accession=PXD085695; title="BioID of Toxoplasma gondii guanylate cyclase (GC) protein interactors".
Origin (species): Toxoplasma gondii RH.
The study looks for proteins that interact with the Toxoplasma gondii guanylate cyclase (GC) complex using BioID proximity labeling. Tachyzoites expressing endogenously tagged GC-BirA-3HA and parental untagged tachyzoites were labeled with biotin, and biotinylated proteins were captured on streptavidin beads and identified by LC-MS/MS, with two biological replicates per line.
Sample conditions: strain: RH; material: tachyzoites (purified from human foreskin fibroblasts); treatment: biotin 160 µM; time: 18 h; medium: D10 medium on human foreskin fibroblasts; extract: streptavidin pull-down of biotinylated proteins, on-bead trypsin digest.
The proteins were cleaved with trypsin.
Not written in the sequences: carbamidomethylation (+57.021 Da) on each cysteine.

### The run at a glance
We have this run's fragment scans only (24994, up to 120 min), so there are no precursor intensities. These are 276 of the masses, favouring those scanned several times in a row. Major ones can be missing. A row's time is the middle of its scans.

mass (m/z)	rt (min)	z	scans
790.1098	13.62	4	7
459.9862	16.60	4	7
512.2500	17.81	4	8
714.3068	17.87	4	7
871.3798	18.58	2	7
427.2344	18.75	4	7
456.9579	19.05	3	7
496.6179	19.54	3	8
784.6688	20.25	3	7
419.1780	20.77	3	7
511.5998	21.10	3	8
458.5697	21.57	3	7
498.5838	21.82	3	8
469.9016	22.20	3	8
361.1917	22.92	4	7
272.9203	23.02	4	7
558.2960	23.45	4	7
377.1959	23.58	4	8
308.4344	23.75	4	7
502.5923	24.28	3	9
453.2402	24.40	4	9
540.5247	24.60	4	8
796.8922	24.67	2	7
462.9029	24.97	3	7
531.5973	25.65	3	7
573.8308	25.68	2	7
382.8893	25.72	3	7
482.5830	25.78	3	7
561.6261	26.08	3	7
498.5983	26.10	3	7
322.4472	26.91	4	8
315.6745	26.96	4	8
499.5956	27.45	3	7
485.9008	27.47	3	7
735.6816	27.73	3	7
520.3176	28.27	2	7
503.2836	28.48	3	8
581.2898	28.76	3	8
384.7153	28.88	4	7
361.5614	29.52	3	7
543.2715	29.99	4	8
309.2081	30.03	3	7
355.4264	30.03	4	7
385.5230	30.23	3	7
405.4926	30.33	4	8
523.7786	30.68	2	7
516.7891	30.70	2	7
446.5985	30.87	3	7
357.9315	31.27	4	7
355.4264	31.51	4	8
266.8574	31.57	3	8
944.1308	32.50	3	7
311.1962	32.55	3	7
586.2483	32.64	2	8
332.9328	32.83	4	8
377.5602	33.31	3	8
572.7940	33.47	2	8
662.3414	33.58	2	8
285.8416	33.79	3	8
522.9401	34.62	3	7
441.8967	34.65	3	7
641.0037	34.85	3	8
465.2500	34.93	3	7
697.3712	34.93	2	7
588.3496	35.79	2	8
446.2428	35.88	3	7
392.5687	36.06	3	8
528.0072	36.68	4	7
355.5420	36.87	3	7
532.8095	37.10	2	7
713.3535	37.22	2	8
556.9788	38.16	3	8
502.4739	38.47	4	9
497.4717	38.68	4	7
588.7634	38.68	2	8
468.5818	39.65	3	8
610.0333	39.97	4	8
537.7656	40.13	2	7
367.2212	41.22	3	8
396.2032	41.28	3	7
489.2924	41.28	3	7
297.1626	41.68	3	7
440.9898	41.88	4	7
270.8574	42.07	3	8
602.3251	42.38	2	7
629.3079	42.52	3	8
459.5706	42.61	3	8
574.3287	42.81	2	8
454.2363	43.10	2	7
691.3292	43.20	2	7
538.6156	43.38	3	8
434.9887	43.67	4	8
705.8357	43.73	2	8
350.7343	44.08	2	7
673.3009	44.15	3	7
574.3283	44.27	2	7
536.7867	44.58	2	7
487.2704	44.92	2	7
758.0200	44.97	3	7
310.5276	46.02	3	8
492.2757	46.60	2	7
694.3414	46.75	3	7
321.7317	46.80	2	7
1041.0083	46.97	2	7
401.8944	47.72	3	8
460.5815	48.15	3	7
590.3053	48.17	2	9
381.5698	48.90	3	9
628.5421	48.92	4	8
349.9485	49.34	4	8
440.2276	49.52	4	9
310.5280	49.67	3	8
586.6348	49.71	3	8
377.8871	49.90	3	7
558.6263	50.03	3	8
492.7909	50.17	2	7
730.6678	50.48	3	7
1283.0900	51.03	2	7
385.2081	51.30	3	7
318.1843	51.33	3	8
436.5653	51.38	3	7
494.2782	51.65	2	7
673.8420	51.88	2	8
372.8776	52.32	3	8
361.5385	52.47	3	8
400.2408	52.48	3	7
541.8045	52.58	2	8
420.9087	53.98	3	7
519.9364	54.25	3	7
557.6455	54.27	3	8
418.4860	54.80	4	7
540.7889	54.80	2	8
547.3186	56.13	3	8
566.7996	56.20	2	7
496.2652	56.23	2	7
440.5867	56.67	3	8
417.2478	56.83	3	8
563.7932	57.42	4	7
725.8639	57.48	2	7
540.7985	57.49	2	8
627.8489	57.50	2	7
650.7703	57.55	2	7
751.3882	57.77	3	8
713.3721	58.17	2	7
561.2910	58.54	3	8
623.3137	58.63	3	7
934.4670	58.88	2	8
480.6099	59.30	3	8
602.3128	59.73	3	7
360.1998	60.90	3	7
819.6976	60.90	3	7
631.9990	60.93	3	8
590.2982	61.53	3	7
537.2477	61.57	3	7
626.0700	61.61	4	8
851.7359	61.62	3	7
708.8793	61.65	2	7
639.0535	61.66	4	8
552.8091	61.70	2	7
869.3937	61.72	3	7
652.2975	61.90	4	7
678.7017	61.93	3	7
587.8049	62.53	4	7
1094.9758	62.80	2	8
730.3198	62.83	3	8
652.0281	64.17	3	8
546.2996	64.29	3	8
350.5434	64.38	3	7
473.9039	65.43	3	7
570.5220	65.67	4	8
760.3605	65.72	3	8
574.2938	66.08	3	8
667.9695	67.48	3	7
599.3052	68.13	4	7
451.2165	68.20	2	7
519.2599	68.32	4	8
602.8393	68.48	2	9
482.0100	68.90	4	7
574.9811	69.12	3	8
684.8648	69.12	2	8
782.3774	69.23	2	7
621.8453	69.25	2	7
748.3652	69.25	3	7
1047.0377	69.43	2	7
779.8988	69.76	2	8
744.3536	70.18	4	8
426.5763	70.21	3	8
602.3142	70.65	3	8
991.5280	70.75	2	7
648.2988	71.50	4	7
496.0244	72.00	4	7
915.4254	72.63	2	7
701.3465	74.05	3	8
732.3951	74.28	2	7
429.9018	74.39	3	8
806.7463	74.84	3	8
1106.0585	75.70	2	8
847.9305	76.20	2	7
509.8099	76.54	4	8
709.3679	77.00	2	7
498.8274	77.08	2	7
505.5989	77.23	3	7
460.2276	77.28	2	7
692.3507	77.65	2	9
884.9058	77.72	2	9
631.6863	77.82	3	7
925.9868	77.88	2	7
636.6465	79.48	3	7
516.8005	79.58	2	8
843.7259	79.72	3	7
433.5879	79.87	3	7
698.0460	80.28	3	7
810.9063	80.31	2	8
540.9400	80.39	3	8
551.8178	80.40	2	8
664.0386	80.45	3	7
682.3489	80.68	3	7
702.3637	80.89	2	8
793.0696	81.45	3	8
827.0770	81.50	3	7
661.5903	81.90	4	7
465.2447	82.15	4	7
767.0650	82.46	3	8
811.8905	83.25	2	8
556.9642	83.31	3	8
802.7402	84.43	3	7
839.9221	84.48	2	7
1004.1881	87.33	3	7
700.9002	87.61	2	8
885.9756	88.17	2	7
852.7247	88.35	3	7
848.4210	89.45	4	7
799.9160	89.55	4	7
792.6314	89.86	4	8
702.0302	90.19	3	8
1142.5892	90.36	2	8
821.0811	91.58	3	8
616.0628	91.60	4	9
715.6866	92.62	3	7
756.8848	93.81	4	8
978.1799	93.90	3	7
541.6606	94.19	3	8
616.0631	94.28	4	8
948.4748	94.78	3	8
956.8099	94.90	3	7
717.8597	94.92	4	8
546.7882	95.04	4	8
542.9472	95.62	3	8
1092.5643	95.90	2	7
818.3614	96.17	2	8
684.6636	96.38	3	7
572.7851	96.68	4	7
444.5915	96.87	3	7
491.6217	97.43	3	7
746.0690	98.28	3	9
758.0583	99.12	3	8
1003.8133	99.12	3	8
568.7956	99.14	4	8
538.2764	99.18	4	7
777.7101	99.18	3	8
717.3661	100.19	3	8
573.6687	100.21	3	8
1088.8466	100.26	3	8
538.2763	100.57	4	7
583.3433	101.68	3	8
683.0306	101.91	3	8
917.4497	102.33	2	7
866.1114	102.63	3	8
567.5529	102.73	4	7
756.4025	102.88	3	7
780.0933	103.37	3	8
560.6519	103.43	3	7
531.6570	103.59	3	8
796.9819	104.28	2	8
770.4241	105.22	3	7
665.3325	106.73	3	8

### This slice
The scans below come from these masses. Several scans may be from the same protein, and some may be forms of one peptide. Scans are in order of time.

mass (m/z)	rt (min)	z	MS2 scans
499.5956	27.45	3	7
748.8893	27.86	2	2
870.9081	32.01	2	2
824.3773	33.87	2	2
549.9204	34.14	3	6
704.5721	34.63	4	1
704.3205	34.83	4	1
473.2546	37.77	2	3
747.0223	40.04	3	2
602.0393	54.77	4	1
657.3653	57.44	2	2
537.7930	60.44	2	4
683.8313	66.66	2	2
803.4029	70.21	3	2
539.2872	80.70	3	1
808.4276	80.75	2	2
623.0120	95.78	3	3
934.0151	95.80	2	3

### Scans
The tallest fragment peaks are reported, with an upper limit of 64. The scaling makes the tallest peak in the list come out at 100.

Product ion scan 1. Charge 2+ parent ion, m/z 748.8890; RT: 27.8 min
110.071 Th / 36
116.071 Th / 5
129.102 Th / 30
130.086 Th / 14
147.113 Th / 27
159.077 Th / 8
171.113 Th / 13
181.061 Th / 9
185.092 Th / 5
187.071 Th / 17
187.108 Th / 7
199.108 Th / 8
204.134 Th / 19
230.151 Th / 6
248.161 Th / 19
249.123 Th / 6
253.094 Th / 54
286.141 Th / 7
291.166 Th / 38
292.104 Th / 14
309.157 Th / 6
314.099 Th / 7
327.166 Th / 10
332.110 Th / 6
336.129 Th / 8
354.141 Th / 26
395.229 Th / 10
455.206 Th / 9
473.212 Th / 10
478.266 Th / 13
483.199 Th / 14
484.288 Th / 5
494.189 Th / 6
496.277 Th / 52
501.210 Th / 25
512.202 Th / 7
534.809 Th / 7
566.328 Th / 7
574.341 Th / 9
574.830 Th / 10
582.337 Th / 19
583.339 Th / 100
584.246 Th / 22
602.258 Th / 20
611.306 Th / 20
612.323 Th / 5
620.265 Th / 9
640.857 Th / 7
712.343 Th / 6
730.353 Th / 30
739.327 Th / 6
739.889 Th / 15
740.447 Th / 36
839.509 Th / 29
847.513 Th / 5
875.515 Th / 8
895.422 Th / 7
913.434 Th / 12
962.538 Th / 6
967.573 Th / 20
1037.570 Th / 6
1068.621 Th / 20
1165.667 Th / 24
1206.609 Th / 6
Assignment: ESDPTQVRPPVSGK - 99%
Protein: Acetyl-coA carboxylase (BN1205_071180, V4YZX5)
Assignments: 129.102 y_1-H2O, 130.086 y_1-NH3, 147.113 y_1, 171.113 internal-PT-CO, 187.108 y_2-NH3, 199.108 internal-PT, 204.134 y_2, 291.166 y_3, 309.157 internal-PTQ-H2O, 314.099 b_3-H2O, 327.166 internal-PTQ, 332.110 b_3, 484.288 y_9^2, 512.202 b_5-H2O, 534.809 y_10^2, 566.328 y_6-H2O, 574.341 y_11-H2O^2, 574.830 y_11-NH3^2, 582.337 internal-PTQVR, 583.339 y_11^2, 640.857 y_12^2, 739.327 b_7-H2O, 739.889 precursor-H2O^2, 740.447 y_7, 839.509 y_8, 895.422 b_8-H2O, 913.434 b_8, 967.573 y_9, 1068.621 y_10, 1165.667 y_11, 1206.609 b_11

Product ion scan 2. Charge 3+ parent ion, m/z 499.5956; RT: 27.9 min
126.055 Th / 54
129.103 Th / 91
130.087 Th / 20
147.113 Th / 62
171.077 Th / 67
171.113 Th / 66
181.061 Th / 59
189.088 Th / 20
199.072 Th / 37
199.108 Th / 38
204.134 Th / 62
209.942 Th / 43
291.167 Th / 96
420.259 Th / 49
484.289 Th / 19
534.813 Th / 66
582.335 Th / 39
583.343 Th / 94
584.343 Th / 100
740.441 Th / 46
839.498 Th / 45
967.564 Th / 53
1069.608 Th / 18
Same neutral mass as scan 1, in a different charge state and at about the same time. Shared peaks include scan 1's y_1, y_2, y_3, y_7, y_9, y_9^2, y_10^2 and y_11^2.
Assignment: ESDPTQVRPPVSGK - 99%
Protein: Acetyl-coA carboxylase (BN1205_071180, V4YZX5)
Assignments: 129.103 y_1-H2O, 130.087 y_1-NH3, 147.113 y_1, 171.113 internal-PT-CO, 189.088 a_2, 199.072 b_2-H2O, 199.108 internal-PT, 204.134 y_2, 291.167 y_3, 420.259 y_8^2, 484.289 y_9^2, 534.813 y_10^2, 582.335 internal-PTQVR, 583.343 y_11^2, 584.343 y_6, 740.441 y_7, 967.564 y_9

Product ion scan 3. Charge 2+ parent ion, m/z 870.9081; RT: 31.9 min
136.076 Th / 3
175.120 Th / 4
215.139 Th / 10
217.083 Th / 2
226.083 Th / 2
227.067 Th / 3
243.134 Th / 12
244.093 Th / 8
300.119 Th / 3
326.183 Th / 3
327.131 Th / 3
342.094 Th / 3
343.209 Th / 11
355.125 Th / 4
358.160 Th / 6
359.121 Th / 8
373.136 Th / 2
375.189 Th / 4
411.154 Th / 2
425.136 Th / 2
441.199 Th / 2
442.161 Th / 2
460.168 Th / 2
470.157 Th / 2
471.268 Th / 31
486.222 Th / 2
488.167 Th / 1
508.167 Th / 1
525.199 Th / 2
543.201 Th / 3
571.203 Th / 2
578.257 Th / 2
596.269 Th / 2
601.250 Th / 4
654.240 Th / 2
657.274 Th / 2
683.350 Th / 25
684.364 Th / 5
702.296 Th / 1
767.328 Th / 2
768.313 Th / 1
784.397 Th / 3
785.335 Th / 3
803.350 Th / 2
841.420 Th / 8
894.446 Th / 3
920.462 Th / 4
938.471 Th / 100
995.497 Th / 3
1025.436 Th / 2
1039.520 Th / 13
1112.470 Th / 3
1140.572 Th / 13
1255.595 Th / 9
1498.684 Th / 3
Assignment: LEDQDTTPGTPDGAPAR - 99%
Protein: Acetyl-coA carboxylase (BN1205_071180, V4YZX5)
Assignments: 175.120 y_1, 215.139 a_2, 217.083 internal-DT, 243.134 b_2, 244.093 internal-DQ, 326.183 y_3-NH3, 343.209 y_3, 355.125 internal-EDQ-H2O, 358.160 b_3, 359.121 internal-DQD, 373.136 internal-EDQ, 460.168 internal-DQDT, 471.268 y_5, 486.222 b_4, 488.167 internal-EDQD, 601.250 b_5, 683.350 y_7, 702.296 b_6, 784.397 y_8, 785.335 b_7-H2O, 803.350 b_7, 841.420 y_9, 920.462 y_10-H2O, 938.471 y_10, 1039.520 y_11, 1140.572 y_12, 1255.595 y_13, 1498.684 y_15

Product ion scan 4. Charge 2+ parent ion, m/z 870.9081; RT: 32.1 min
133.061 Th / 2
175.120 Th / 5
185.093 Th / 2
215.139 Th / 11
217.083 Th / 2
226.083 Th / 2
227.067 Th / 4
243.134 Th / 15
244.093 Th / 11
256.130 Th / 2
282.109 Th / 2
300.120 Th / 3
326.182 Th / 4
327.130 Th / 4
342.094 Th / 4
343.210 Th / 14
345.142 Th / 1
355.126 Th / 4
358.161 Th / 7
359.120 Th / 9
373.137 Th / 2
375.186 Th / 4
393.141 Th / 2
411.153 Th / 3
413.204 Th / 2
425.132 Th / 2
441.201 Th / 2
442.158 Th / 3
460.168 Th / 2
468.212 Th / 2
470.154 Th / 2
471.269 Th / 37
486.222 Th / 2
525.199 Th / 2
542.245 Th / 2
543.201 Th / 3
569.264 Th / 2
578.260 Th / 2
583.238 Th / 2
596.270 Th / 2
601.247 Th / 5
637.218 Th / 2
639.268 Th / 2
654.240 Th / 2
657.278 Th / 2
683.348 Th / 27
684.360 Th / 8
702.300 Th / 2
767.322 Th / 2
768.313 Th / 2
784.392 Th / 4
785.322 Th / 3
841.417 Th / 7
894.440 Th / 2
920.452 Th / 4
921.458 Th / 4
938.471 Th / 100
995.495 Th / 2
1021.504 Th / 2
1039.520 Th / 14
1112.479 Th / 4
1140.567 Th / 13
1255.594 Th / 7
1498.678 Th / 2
Same precursor as scan 3 and at about the same time. Recurring here: that scan's y_7, y_8, y_9, y_10, y_11, y_12, y_13 and y_15.
Assignment: LEDQDTTPGTPDGAPAR - 99%
Protein: Acetyl-coA carboxylase (BN1205_071180, V4YZX5)
Assignments: 175.120 y_1, 215.139 a_2, 217.083 internal-DT, 243.134 b_2, 244.093 internal-DQ, 256.130 internal-TPG, 326.182 y_3-NH3, 327.130 internal-QDT-H2O, 343.210 y_3, 345.142 internal-QDT, 355.126 internal-EDQ-H2O, 358.161 b_3, 359.120 internal-DQD, 373.137 internal-EDQ, 460.168 internal-DQDT, 468.212 b_4-H2O, 471.269 y_5, 486.222 b_4, 569.264 y_6-NH3, 583.238 b_5-H2O, 601.247 b_5, 683.348 y_7, 702.300 b_6, 784.392 y_8, 841.417 y_9, 920.452 y_10-H2O, 921.458 y_10-H2O+i, 938.471 y_10, 1021.504 y_11-H2O, 1039.520 y_11, 1140.567 y_12, 1255.594 y_13, 1498.678 y_15

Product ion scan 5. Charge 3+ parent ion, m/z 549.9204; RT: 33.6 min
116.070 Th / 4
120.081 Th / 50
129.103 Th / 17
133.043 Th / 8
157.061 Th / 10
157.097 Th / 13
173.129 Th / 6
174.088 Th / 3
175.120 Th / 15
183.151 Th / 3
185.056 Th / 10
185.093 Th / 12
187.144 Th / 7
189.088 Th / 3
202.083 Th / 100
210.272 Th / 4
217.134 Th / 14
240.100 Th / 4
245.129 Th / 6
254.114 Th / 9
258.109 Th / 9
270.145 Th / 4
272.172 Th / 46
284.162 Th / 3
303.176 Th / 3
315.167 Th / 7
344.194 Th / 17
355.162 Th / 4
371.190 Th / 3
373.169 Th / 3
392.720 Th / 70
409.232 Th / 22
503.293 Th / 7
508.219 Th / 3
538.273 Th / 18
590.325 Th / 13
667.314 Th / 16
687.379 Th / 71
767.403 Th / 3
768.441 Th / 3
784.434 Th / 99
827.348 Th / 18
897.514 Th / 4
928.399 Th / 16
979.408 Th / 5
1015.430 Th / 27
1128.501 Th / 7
Assignment: FPSSTLSTCEEHPR - 99%
Protein: Acetyl-coA carboxylase (BN1205_071180, V4YZX5)
Assignments: 120.081 imm F, 133.043 imm C(cam), 175.120 y_1, 217.134 a_2, 245.129 b_2, 272.172 y_2, 409.232 y_3, 508.219 y_8^2, 538.273 y_4, 667.314 y_5, 827.348 y_6, 928.399 y_7, 1015.430 y_8, 1128.501 y_9
Likely also present: SNLPPSSIAGR, charge 2, m/z 549.80; its peaks: 202.083 b_2, 303.176 y_3, 315.167 b_3, 503.293 y_5, 590.325 y_6, 687.379 y_7, 784.434 y_8, 897.514 y_9

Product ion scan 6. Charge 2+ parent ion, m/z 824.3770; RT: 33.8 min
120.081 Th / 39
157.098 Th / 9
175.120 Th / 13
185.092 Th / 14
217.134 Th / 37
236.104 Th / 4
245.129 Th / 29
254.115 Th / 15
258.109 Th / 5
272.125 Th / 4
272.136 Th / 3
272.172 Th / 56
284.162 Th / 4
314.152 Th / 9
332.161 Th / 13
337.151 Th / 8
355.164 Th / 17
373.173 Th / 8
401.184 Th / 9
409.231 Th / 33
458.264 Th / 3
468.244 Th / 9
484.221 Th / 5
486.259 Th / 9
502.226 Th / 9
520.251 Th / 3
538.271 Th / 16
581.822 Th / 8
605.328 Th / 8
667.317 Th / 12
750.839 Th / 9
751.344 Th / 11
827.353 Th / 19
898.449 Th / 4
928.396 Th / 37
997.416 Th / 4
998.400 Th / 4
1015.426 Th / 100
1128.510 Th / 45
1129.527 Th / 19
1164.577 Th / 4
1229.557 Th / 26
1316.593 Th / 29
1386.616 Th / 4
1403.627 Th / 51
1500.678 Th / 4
The same neutral mass as scan 5, in a different charge state and at about the same time. The peaks in common include scan 5's y_2, y_3, y_4, y_5, y_6, y_7, y_8 and y_9.
Assignment: FPSSTLSTCEEHPR - 99%
Protein: Acetyl-coA carboxylase (BN1205_071180, V4YZX5)
Assignments: 120.081 imm F, 157.098 internal-PS-CO, 175.120 y_1, 185.092 internal-PS, 217.134 a_2, 245.129 b_2, 254.115 internal-PSS-H2O, 272.125 internal-PSS, 272.172 y_2, 314.152 b_3-H2O, 332.161 b_3, 373.173 internal-PSST, 401.184 b_4-H2O, 409.231 y_3, 486.259 internal-PSSTL, 502.226 b_5-H2O, 538.271 y_4, 667.317 y_5, 750.839 y_13^2, 751.344 y_13^2+i, 827.353 y_6, 928.396 y_7, 997.416 y_8-H2O, 998.400 y_8-NH3, 1015.426 y_8, 1128.510 y_9, 1229.557 y_10, 1316.593 y_11, 1403.627 y_12, 1500.678 y_13

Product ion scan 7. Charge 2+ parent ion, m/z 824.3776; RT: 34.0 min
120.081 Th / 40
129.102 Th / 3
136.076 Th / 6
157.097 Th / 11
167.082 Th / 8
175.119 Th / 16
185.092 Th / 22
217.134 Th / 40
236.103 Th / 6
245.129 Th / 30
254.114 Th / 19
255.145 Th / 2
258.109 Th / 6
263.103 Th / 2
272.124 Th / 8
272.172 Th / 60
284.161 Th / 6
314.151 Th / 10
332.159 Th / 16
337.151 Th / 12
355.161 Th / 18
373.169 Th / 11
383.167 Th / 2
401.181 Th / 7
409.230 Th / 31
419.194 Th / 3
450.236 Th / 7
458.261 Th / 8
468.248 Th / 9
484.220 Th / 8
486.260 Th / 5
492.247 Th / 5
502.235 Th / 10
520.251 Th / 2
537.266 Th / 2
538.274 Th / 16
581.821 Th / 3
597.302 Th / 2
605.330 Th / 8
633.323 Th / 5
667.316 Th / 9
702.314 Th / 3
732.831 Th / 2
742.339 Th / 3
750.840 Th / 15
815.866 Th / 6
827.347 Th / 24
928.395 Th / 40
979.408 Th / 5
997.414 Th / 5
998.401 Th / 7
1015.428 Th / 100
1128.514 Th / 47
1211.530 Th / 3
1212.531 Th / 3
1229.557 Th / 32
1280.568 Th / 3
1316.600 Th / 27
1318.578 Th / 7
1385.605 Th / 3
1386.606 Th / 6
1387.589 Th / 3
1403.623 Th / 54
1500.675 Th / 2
Same precursor as scan 6 and at about the same time. Shared peaks include that scan's y_7, y_8, y_9, y_10, y_11, y_12, y_13 and y_13^2.
Assignment: FPSSTLSTCEEHPR - 99%
Protein: Acetyl-coA carboxylase (BN1205_071180, V4YZX5)
Assignments: 120.081 imm F, 157.097 internal-PS-CO, 167.082 internal-PS-H2O, 175.119 y_1, 185.092 internal-PS, 217.134 a_2, 245.129 b_2, 254.114 internal-PSS-H2O, 255.145 y_2-NH3, 272.124 internal-PSS, 272.172 y_2, 314.151 b_3-H2O, 332.159 b_3, 373.169 internal-PSST, 401.181 b_4-H2O, 409.230 y_3, 419.194 b_4, 502.235 b_5-H2O, 538.274 y_4, 605.330 a_6, 633.323 b_6, 667.316 y_5, 702.314 y_12^2, 750.840 y_13^2, 815.866 precursor-NH3^2, 827.347 y_6, 928.395 y_7, 997.414 y_8-H2O, 998.401 y_8-NH3, 1015.428 y_8, 1128.514 y_9, 1212.531 y_10-NH3, 1229.557 y_10, 1316.600 y_11, 1385.605 y_12-H2O, 1386.606 y_12-NH3, 1403.623 y_12, 1500.675 y_13

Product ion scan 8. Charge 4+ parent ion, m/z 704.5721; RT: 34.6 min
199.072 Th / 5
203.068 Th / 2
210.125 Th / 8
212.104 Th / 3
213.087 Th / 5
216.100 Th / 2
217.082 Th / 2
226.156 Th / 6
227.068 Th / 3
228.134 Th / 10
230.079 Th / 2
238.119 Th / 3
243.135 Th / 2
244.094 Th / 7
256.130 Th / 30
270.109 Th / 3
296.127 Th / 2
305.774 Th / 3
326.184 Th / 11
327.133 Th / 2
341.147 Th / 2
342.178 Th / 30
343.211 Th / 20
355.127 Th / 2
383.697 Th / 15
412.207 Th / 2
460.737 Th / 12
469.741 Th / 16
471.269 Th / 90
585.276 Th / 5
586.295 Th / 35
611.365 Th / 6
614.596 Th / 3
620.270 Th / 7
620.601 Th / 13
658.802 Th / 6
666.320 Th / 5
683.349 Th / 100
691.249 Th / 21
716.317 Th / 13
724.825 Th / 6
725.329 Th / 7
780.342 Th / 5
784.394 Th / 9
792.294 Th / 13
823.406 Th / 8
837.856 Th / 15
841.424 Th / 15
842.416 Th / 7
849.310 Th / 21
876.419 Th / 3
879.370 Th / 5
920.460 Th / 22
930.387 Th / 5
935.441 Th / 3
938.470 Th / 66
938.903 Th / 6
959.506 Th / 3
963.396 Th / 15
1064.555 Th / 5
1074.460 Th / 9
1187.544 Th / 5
Assignment: SDGCRDTGPKLEDQDTTPGTPDGAPAR selected as M+1 - 99%
Protein: Acetyl-coA carboxylase (BN1205_071180, V4YZX5)
Assignments: 199.072 internal-DT-H2O, 203.068 b_2, 213.087 internal-PD, 216.100 internal-DQ-CO, 217.082 internal-DT, 226.156 internal-PK, 238.119 internal-TGP-H2O, 243.135 internal-LE, 244.094 internal-DQ, 256.130 internal-TGP, 270.109 internal-PDG, 326.184 y_3-NH3, 341.147 internal-PDGA, 342.178 y_7^2, 343.211 y_3, 383.697 y_8-H2O^2, 412.207 y_9-H2O^2, 460.737 y_10-H2O^2, 469.741 y_10^2, 471.269 y_5, 585.276 b_11-H2O^2, 586.295 y_6, 658.802 b_12^2, 666.320 y_7-NH3, 683.349 y_7, 691.249 b_6, 716.317 b_13^2, 780.342 b_14^2, 784.394 y_8, 792.294 b_7, 823.406 y_9-H2O, 837.856 b_15^2, 841.424 y_9, 849.310 b_8, 879.370 b_16-H2O^2, 920.460 y_10-H2O, 930.387 b_17-NH3^2, 938.470 y_10, 938.903 b_17^2, 1074.460 b_10, 1187.544 b_11

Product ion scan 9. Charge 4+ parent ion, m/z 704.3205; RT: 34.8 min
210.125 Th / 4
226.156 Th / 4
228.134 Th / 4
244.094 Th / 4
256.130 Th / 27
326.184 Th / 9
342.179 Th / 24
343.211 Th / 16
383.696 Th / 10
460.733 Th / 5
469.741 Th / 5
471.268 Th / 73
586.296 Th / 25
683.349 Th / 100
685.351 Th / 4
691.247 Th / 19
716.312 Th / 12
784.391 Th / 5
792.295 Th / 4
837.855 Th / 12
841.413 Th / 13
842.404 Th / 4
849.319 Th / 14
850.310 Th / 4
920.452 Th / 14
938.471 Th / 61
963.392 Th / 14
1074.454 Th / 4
Against scan 3, the neutral mass is about 1073.45 Da heavier. Shared peaks include that scan's y_3, y_5, y_7, y_8, y_9 and y_10.
Assignment: SDGCRDTGPKLEDQDTTPGTPDGAPAR - 99%
Protein: Acetyl-coA carboxylase (BN1205_071180, V4YZX5)
Assignments: 226.156 internal-PK, 244.094 internal-DQ, 256.130 internal-TGP, 326.184 y_3-NH3, 342.179 y_7^2, 343.211 y_3, 383.696 y_8-H2O^2, 460.733 y_10-H2O^2, 469.741 y_10^2, 471.268 y_5, 586.296 y_6, 683.349 y_7, 691.247 b_6, 716.312 b_13^2, 784.391 y_8, 792.295 b_7, 837.855 b_15^2, 841.413 y_9, 849.319 b_8, 920.452 y_10-H2O, 938.471 y_10, 1074.454 b_10

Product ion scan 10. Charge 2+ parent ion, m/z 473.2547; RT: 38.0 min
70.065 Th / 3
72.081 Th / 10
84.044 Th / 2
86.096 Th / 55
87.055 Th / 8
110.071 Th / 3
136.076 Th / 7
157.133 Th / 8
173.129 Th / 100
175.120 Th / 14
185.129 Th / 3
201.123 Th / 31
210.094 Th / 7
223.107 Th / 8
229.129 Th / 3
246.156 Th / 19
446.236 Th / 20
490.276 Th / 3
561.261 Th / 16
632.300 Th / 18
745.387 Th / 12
Assignment: SILADAEAR - 99%
Protein: Acetyl-coA carboxylase (BN1205_071180, V4YZX5)
Assignments: 84.044 imm E-H2O, 86.096 imm L/I, 157.133 internal-LA-CO, 173.129 a_2, 175.120 y_1, 185.129 internal-LA, 201.123 b_2, 229.129 y_2-NH3, 246.156 y_2, 446.236 y_4, 561.261 y_5, 632.300 y_6, 745.387 y_7

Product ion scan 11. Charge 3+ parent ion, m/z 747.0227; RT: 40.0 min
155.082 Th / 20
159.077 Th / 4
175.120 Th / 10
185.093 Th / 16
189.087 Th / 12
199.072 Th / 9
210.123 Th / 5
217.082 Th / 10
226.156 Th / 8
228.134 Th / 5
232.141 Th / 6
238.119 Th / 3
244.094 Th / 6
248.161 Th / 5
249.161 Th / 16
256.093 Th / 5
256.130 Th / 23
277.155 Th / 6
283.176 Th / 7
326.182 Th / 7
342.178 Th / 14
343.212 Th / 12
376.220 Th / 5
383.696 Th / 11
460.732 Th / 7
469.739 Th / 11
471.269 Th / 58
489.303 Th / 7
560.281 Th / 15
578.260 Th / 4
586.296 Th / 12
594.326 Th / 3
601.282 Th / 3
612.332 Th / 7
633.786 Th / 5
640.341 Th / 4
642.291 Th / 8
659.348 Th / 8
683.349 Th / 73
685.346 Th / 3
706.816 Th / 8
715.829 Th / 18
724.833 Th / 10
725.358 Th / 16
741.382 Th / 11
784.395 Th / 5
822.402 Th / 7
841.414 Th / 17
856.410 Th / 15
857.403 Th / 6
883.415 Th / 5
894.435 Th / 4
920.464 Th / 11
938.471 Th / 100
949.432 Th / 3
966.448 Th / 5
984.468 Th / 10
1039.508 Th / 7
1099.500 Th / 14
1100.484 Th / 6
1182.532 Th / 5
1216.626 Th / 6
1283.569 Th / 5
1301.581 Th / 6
Compared with scan 3, this peptide measures about 498.24 Da heavier. The peaks in common include that scan's y_1, y_3, y_5, y_7, y_8, y_9, y_10 and y_11. Moved by the same mass: that scan's b_2 to 741.382 (b_7 here), b_3 to 856.410 (b_8 here), b_4 to 984.468 (b_9 here), b_5 to 1099.500 (b_10 here), b_7 to 1301.581 (b_12 here).
Assignment: DTGPKLEDQDTTPGTPDGAPAR - 99%
Protein: Acetyl-coA carboxylase (BN1205_071180, V4YZX5)
Assignments: 155.082 internal-GP, 159.077 internal-TG, 175.120 y_1, 189.087 a_2, 199.072 b_2-H2O, 217.082 b_2, 226.156 internal-PK, 238.119 internal-TGP-H2O, 244.094 internal-DQ, 256.093 b_3-H2O, 256.130 internal-TGP, 283.176 internal-GPK, 326.182 y_3-NH3, 342.178 y_7^2, 343.212 y_3, 383.696 y_8-H2O^2, 460.732 y_10-H2O^2, 469.739 y_10^2, 471.269 y_5, 586.296 y_6, 594.326 b_6-H2O, 612.332 b_6, 642.291 b_12-H2O^2, 683.349 y_7, 741.382 b_7, 784.395 y_8, 841.414 y_9, 856.410 b_8, 920.464 y_10-H2O, 938.471 y_10, 966.448 b_9-H2O, 984.468 b_9, 1039.508 y_11, 1099.500 b_10, 1182.532 b_11-H2O, 1283.569 b_12-H2O, 1301.581 b_12

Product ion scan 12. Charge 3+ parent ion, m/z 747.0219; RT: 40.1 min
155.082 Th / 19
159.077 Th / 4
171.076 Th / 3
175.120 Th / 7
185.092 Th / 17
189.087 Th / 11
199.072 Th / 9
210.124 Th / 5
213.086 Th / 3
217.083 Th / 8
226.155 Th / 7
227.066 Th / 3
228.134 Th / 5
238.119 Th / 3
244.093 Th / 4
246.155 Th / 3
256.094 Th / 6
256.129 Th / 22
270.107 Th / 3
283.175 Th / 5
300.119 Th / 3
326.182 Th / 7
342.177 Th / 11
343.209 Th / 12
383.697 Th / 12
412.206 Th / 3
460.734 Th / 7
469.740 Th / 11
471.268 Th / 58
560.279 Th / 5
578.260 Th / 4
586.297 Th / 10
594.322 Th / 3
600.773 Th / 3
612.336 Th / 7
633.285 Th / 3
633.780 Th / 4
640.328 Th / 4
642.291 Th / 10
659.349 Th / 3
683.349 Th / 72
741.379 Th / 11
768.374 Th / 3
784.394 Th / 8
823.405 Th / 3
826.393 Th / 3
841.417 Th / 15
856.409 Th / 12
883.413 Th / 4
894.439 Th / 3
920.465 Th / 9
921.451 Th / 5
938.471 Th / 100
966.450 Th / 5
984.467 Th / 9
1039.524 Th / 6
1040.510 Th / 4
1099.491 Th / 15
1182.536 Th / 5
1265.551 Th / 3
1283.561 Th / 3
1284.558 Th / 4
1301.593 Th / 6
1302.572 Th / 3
Same precursor as scan 11 and at about the same time. The peaks in common include scan 11's y_6, y_7, y_7^2, y_8, y_9, y_10, y_10^2 and y_11.
Assignment: DTGPKLEDQDTTPGTPDGAPAR - 99%
Protein: Acetyl-coA carboxylase (BN1205_071180, V4YZX5)
Assignments: 155.082 internal-GP, 159.077 internal-TG, 175.120 y_1, 185.092 internal-PD-CO, 189.087 a_2, 199.072 b_2-H2O, 213.086 internal-PD, 217.083 b_2, 226.155 internal-PK, 238.119 internal-TGP-H2O, 244.093 internal-DQ, 246.155 y_2, 256.094 b_3-H2O, 256.129 internal-TGP, 270.107 internal-PDG, 283.175 internal-GPK, 326.182 y_3-NH3, 342.177 y_7^2, 343.209 y_3, 383.697 y_8-H2O^2, 412.206 y_9-H2O^2, 460.734 y_10-H2O^2, 469.740 y_10^2, 471.268 y_5, 586.297 y_6, 594.322 b_6-H2O, 600.773 b_11^2, 612.336 b_6, 642.291 b_12-H2O^2, 683.349 y_7, 741.379 b_7, 784.394 y_8, 823.405 y_9-H2O, 841.417 y_9, 856.409 b_8, 920.465 y_10-H2O, 921.451 y_10-NH3, 938.471 y_10, 966.450 b_9-H2O, 984.467 b_9, 1039.524 y_11, 1099.491 b_10, 1182.536 b_11-H2O, 1284.558 b_12-NH3, 1301.593 b_12

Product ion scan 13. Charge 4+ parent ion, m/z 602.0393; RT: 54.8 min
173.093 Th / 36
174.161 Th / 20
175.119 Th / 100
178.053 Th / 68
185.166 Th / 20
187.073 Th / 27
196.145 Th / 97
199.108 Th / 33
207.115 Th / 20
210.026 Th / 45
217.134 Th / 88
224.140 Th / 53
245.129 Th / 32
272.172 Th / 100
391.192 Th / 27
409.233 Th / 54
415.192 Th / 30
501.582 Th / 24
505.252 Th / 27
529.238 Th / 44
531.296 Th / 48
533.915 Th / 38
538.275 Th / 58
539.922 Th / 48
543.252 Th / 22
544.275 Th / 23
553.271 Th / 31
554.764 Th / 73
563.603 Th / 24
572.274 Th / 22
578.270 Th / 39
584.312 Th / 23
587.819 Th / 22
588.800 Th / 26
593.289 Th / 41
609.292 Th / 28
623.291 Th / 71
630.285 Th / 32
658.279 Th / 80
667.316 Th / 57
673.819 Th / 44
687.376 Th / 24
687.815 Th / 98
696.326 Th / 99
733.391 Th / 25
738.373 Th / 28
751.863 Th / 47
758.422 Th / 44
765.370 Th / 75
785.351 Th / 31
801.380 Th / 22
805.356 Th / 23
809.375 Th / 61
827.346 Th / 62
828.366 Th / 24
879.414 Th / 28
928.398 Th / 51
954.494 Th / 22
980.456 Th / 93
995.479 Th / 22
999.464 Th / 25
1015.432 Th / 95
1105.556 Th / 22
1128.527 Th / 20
Relative to scan 7, this peptide measures about 757.39 Da heavier. Recurring here: scan 7's y_2, y_3, y_4, y_5, y_6, y_7, y_8 and y_9.
Assignment: ATPFQGRFPSSTLSTCEEHPR - 99%
Protein: Acetyl-coA carboxylase (BN1205_071180, V4YZX5)
Assignments: 173.093 b_2, 175.119 y_1, 272.172 y_2, 409.233 y_3, 538.275 y_4, 588.800 b_11^2, 667.316 y_5, 827.346 y_6, 928.398 y_7, 1015.432 y_8, 1128.527 y_9

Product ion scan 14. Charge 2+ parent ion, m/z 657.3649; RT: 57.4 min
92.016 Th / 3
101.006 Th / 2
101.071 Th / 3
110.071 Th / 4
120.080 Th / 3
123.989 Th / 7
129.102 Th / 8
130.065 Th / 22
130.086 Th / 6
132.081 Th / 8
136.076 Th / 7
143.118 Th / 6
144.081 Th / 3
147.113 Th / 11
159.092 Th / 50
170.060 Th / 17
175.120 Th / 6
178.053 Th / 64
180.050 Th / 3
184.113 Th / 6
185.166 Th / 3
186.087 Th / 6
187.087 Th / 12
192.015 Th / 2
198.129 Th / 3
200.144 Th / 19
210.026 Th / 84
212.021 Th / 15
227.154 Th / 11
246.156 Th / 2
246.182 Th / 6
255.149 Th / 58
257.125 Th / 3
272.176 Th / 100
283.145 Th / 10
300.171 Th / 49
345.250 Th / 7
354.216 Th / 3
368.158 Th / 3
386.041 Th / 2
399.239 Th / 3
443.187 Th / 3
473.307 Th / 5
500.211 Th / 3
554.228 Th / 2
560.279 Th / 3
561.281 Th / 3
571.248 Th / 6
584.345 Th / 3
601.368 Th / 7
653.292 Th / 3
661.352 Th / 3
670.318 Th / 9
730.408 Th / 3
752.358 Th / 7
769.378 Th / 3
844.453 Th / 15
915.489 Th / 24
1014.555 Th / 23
Assignment: WLVANEQQVVK - 99%
Protein: Acetyl-coA carboxylase (BN1205_071180, V4YZX5)
Assignments: 101.071 imm Q, 129.102 y_1-H2O, 130.086 y_1-NH3, 147.113 y_1, 159.092 imm W, 186.087 internal-AN, 246.182 y_2, 257.125 internal-QQ, 272.176 a_2, 300.171 b_2, 345.250 y_3, 399.239 b_3, 443.187 internal-ANEQ, 473.307 y_4, 500.211 internal-NEQQ, 584.345 y_5-NH3, 601.368 y_5, 730.408 y_6, 844.453 y_7, 915.489 y_8, 1014.555 y_9

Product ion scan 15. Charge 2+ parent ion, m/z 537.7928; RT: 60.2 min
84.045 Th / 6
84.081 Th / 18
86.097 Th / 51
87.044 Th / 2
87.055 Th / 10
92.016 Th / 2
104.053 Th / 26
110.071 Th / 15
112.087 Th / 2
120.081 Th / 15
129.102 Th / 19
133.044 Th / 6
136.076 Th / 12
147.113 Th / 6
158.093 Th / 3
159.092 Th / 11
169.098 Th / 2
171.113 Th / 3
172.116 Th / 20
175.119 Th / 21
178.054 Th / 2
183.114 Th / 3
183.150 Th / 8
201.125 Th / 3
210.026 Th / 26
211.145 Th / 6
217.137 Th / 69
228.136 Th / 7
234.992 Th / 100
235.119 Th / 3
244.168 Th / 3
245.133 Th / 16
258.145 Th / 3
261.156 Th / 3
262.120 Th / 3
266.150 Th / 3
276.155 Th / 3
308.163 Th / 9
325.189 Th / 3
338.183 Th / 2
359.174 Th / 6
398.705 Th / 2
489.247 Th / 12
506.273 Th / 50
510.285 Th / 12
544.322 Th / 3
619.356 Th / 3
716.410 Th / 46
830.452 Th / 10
Assignment: MLNPLPAYR - 99%
Protein: Acetyl-coA carboxylase (BN1205_071180, V4YZX5)
Assignments: 86.097 imm L/I, 87.055 imm N, 104.053 imm M, 112.087 imm R-NH3, 136.076 imm Y, 158.093 y_1-NH3, 169.098 internal-PA, 175.119 y_1, 183.150 internal-PL-CO, 211.145 internal-PL, 217.137 a_2, 228.136 internal-LN, 245.133 b_2, 325.189 internal-LNP, 338.183 y_2, 359.174 b_3, 489.247 y_4-NH3, 506.273 y_4, 619.356 y_5, 716.410 y_6, 830.452 y_7

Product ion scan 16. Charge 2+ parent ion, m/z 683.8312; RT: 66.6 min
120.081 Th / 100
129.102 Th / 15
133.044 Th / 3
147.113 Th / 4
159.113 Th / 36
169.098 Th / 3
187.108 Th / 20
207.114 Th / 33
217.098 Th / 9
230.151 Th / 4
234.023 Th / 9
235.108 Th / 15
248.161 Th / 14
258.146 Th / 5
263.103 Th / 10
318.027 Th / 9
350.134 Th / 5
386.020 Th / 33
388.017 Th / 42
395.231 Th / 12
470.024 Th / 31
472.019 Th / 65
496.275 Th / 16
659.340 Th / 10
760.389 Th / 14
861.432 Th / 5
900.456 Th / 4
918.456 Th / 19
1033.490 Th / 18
Assignment: VSFDGTTYTFTK - 99%
Protein: Acetyl-coA carboxylase (BN1205_071180, V4YZX5)
Assignments: 120.081 imm F, 129.102 y_1-H2O, 147.113 y_1, 159.113 a_2, 169.098 b_2-H2O, 187.108 b_2, 207.114 internal-SF-CO, 217.098 internal-SF-H2O, 230.151 y_2-H2O, 235.108 internal-SF, 248.161 y_2, 263.103 internal-FD, 350.134 internal-SFD, 395.231 y_3, 496.275 y_4, 659.340 y_5, 760.389 y_6, 861.432 y_7, 900.456 y_8-H2O, 918.456 y_8, 1033.490 y_9

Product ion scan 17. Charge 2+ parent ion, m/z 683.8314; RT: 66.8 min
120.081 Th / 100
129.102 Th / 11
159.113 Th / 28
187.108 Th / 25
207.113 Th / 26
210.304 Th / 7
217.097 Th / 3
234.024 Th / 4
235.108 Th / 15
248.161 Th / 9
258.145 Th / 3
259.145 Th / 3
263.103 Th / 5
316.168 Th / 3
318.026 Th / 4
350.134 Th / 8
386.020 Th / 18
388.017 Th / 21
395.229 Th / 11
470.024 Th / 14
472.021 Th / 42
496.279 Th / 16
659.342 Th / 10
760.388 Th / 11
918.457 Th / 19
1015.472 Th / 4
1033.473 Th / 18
Same precursor as scan 16 and at about the same time. The peaks in common include that scan's b_2, y_2, y_3, y_4, y_5, y_6 and y_8.
Assignment: VSFDGTTYTFTK - 99%
Protein: Acetyl-coA carboxylase (BN1205_071180, V4YZX5)
Assignments: 120.081 imm F, 129.102 y_1-H2O, 159.113 a_2, 187.108 b_2, 207.113 internal-SF-CO, 217.097 internal-SF-H2O, 235.108 internal-SF, 248.161 y_2, 263.103 internal-FD, 316.168 b_3-H2O, 350.134 internal-SFD, 395.229 y_3, 496.279 y_4, 659.342 y_5, 760.388 y_6, 918.457 y_8, 1015.472 y_9-H2O

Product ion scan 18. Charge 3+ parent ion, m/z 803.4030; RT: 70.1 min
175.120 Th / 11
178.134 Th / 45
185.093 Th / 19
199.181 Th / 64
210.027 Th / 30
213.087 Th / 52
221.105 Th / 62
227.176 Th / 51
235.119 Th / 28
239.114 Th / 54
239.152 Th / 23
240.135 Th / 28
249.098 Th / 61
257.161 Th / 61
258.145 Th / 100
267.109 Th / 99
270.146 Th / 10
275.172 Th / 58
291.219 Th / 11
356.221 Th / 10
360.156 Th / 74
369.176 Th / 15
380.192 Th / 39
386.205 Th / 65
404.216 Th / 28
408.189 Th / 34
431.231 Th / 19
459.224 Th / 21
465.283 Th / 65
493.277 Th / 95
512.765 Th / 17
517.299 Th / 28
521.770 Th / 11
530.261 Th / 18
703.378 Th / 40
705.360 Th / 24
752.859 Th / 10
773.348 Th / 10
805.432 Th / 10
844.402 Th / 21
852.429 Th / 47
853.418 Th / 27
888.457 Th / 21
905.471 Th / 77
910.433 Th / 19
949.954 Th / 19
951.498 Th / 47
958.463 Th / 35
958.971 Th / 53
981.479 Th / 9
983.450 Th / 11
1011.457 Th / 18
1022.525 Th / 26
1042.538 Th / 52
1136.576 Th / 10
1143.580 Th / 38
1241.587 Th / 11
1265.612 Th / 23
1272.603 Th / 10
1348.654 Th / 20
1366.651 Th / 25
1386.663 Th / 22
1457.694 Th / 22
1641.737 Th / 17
Assignment: ILEHPDFVANETHTTWLEQK - 99%
Protein: Acetyl-coA carboxylase (BN1205_071180, V4YZX5)
Assignments: 185.093 internal-PD-CO, 199.181 a_2, 213.087 internal-PD, 221.105 internal-TH-H2O, 227.176 b_2, 235.119 internal-HP, 239.114 internal-TH, 249.098 internal-EH-H2O, 257.161 y_2-H2O, 258.145 y_2-NH3, 267.109 internal-EH, 275.172 y_2, 356.221 b_3, 360.156 internal-PDF, 380.192 internal-LEH, 386.205 y_3-H2O, 404.216 y_3, 459.224 internal-PDFV, 465.283 a_4, 493.277 b_4, 512.765 y_8-H2O^2, 517.299 y_4, 521.770 y_8^2, 530.261 internal-TWLE, 703.378 y_5, 705.360 b_6, 844.402 b_15-H2O^2, 852.429 b_7, 853.418 b_15^2, 888.457 y_7-NH3, 905.471 y_7, 949.954 y_16-NH3^2, 951.498 b_8, 958.463 y_16^2, 958.971 y_16^2+i, 1022.525 b_9, 1042.538 y_8, 1136.576 b_10, 1143.580 y_9, 1265.612 b_11, 1272.603 y_10, 1348.654 b_12-H2O, 1366.651 b_12, 1386.663 y_11, 1457.694 y_12

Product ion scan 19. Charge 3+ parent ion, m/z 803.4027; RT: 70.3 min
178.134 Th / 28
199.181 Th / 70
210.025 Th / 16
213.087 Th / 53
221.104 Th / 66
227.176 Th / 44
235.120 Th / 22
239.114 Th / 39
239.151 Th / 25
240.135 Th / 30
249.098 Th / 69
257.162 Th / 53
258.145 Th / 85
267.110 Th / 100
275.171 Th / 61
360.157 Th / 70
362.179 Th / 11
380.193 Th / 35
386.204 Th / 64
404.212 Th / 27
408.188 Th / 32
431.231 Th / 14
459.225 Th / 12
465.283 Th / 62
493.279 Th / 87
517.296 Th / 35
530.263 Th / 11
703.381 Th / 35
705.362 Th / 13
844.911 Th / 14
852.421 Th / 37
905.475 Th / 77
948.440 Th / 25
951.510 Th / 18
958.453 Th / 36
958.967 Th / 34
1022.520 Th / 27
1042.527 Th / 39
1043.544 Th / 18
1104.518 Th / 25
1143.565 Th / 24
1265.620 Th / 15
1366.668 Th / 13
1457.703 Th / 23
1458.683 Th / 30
The same precursor as scan 18 and at about the same time. Recurring here: scan 18's y_3, y_4, y_5, y_7, y_8, y_9, y_12 and y_16^2.
Assignment: ILEHPDFVANETHTTWLEQK - 99%
Protein: Acetyl-coA carboxylase (BN1205_071180, V4YZX5)
Assignments: 199.181 a_2, 213.087 internal-PD, 221.104 internal-TH-H2O, 227.176 b_2, 235.120 internal-HP, 239.114 internal-TH, 249.098 internal-EH-H2O, 257.162 y_2-H2O, 258.145 y_2-NH3, 267.110 internal-EH, 275.171 y_2, 360.157 internal-PDF, 380.193 internal-LEH, 386.204 y_3-H2O, 404.212 y_3, 459.225 internal-PDFV, 465.283 a_4, 493.279 b_4, 517.296 y_4, 530.263 internal-TWLE, 703.381 y_5, 705.362 b_6, 844.911 b_15-NH3^2, 852.421 b_7, 905.475 y_7, 951.510 b_8, 958.453 y_16^2, 1022.520 b_9, 1042.527 y_8, 1143.565 y_9, 1265.620 b_11, 1366.668 b_12, 1457.703 y_12

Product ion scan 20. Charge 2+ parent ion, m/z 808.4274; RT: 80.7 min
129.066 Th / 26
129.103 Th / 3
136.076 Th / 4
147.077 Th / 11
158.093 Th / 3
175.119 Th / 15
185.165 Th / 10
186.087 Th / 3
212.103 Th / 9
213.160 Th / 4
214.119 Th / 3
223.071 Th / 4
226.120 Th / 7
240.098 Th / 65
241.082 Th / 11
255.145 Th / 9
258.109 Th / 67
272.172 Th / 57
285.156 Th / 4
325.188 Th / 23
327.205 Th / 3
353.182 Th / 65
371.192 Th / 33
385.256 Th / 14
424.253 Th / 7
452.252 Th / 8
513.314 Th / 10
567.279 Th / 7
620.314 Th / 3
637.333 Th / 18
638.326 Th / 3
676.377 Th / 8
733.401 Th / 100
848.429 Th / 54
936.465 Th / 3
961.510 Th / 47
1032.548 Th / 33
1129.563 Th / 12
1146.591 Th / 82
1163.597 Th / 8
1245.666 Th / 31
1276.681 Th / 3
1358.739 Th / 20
Assignment: EQLVNALDGYQIPR - 99%
Protein: Acetyl-coA carboxylase (BN1205_071180, V4YZX5)
Assignments: 136.076 imm Y, 158.093 y_1-NH3, 175.119 y_1, 185.165 internal-LV-CO, 186.087 internal-NA, 213.160 internal-LV, 214.119 internal-VN, 240.098 b_2-H2O, 241.082 b_2-NH3, 255.145 y_2-NH3, 258.109 b_2, 272.172 y_2, 285.156 internal-VNA, 327.205 internal-LVN, 353.182 b_3-H2O, 371.192 b_3, 385.256 y_3, 452.252 b_4-H2O, 513.314 y_4, 567.279 b_5-NH3, 637.333 b_6-H2O, 676.377 y_5, 733.401 y_6, 848.429 y_7, 961.510 y_8, 1032.548 y_9, 1129.563 y_10-NH3, 1146.591 y_10, 1245.666 y_11, 1358.739 y_12

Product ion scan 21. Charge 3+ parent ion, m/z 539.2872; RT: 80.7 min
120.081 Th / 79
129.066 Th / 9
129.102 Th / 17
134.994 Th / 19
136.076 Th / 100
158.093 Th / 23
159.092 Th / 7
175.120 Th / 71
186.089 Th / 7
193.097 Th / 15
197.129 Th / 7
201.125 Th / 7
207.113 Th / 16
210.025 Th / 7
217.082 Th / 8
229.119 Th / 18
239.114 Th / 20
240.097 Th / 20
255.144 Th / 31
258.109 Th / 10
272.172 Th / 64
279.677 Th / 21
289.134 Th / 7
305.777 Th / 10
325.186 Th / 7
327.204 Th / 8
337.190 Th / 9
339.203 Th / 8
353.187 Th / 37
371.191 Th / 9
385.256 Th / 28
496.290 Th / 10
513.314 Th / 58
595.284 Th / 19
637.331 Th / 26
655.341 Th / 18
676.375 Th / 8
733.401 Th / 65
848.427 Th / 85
The same neutral mass as scan 20, at another charge and at about the same time. Recurring here: that scan's b_3, y_1, y_2, y_3, y_4, y_5, y_6 and y_7.
Assignment: EQLVNALDGYQIPR - 99%
Protein: Acetyl-coA carboxylase (BN1205_071180, V4YZX5)
Assignments: 136.076 imm Y, 158.093 y_1-NH3, 175.120 y_1, 186.089 internal-NA, 201.125 internal-LD-CO, 229.119 internal-LD, 240.097 b_2-H2O, 255.144 y_2-NH3, 258.109 b_2, 272.172 y_2, 327.204 internal-LVN, 339.203 internal-QIP, 353.187 b_3-H2O, 371.191 b_3, 385.256 y_3, 496.290 y_4-NH3, 513.314 y_4, 637.331 b_6-H2O, 655.341 b_6, 676.375 y_5, 733.401 y_6, 848.427 y_7

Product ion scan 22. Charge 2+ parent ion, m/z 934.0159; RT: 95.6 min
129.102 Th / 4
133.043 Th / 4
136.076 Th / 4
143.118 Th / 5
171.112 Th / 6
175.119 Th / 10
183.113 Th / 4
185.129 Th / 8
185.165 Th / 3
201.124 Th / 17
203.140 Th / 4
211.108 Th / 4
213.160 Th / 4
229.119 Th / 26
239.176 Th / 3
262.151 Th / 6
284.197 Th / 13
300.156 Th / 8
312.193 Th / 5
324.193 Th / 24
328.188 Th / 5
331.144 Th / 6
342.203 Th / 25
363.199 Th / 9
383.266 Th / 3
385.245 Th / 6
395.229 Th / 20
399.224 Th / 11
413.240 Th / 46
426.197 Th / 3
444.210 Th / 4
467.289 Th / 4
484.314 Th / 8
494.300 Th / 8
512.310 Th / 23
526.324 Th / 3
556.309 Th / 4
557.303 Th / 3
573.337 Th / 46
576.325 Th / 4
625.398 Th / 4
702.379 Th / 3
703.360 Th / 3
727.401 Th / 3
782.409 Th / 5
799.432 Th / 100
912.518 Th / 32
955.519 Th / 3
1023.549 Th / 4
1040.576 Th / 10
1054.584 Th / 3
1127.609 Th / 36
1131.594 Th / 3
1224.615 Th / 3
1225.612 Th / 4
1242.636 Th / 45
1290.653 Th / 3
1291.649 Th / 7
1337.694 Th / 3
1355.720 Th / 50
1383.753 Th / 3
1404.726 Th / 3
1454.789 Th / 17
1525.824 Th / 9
Assignment: EVLAVIDSQLPEPLTSR - 99%
Protein: Acetyl-coA carboxylase (BN1205_071180, V4YZX5)
Assignments: 143.118 internal-AV-CO, 171.112 internal-AV, 175.119 y_1, 185.129 internal-LA, 185.165 internal-VL-CO, 201.124 a_2, 211.108 b_2-H2O, 213.160 internal-VL, 229.119 b_2, 262.151 y_2, 284.197 internal-VLA, 312.193 internal-PLT, 324.193 b_3-H2O, 328.188 internal-VID, 342.203 b_3, 363.199 y_3, 383.266 internal-VLAV, 385.245 a_4, 395.229 b_4-H2O, 399.224 internal-AVID, 413.240 b_4, 444.210 internal-IDSQ, 484.314 a_5, 494.300 b_5-H2O, 512.310 b_5, 556.309 y_5-NH3, 573.337 y_5, 625.398 b_6, 702.379 y_6, 782.409 y_7-NH3, 799.432 y_7, 912.518 y_8, 955.519 b_9, 1023.549 y_9-NH3, 1040.576 y_9, 1127.609 y_10, 1224.615 y_11-H2O, 1225.612 y_11-NH3, 1242.636 y_11, 1355.720 y_12, 1454.789 y_13, 1525.824 y_14

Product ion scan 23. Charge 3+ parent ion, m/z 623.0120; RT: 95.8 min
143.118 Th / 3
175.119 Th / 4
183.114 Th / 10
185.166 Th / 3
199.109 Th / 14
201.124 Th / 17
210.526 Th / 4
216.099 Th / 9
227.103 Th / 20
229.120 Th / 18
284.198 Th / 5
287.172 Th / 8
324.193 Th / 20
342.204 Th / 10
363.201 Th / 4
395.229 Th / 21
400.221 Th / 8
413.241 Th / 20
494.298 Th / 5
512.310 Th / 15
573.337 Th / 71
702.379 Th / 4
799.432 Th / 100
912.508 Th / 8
The same neutral mass as scan 22, in a different charge state and at about the same time. Shared peaks include that scan's b_4, b_5, y_1, y_3, y_5, y_6, y_7 and y_8.
Assignment: EVLAVIDSQLPEPLTSR - 99%
Protein: Acetyl-coA carboxylase (BN1205_071180, V4YZX5)
Assignments: 175.119 y_1, 199.109 internal-PE-CO, 201.124 a_2, 216.099 internal-SQ, 227.103 internal-PE, 229.120 b_2, 284.198 internal-VLA, 287.172 y_5^2, 324.193 b_3-H2O, 342.204 b_3, 363.201 y_3, 395.229 b_4-H2O, 400.221 y_7^2, 413.241 b_4, 494.298 b_5-H2O, 512.310 b_5, 573.337 y_5, 702.379 y_6, 799.432 y_7, 912.508 y_8

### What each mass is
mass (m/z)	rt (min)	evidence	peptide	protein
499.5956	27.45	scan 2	ESDPTQVRPPVSGK	Acetyl-coA carboxylase (V4YZX5)
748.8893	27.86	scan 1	ESDPTQVRPPVSGK	Acetyl-coA carboxylase (V4YZX5)
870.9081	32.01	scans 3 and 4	LEDQDTTPGTPDGAPAR	Acetyl-coA carboxylase (V4YZX5)
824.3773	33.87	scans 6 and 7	FPSSTLSTCEEHPR	Acetyl-coA carboxylase (V4YZX5)
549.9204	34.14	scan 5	FPSSTLSTCEEHPR	Acetyl-coA carboxylase (V4YZX5)
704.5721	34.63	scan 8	SDGCRDTGPKLEDQDTTPGTPDGAPAR selected as M+1	Acetyl-coA carboxylase (V4YZX5)
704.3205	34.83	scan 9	SDGCRDTGPKLEDQDTTPGTPDGAPAR	Acetyl-coA carboxylase (V4YZX5)
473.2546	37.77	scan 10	SILADAEAR	Acetyl-coA carboxylase (V4YZX5)
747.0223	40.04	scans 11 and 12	DTGPKLEDQDTTPGTPDGAPAR	Acetyl-coA carboxylase (V4YZX5)
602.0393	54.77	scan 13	ATPFQGRFPSSTLSTCEEHPR	Acetyl-coA carboxylase (V4YZX5)
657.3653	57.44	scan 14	WLVANEQQVVK	Acetyl-coA carboxylase (V4YZX5)
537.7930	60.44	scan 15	MLNPLPAYR	Acetyl-coA carboxylase (V4YZX5)
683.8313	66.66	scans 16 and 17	VSFDGTTYTFTK	Acetyl-coA carboxylase (V4YZX5)
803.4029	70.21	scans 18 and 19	ILEHPDFVANETHTTWLEQK	Acetyl-coA carboxylase (V4YZX5)
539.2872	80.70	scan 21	EQLVNALDGYQIPR	Acetyl-coA carboxylase (V4YZX5)
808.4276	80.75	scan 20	EQLVNALDGYQIPR	Acetyl-coA carboxylase (V4YZX5)
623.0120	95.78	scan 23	EVLAVIDSQLPEPLTSR	Acetyl-coA carboxylase (V4YZX5)
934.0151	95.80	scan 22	EVLAVIDSQLPEPLTSR	Acetyl-coA carboxylase (V4YZX5)

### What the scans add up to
- Scans 1, 2, 3, 4, 5, 6, 7, 8, 9, 10, 11, 12, 13, 14, 15, 16, 17, 18, 19, 20, 21, 22 and 23: 13 peptides of Acetyl-coA carboxylase (BN1205_071180, V4YZX5). These scans cover residues 666-685, 819-844, 848-858, 912-932, 952-960, 964-977, 1003-1019, 1022-1030 and 1089-1115 of its 3400 residues.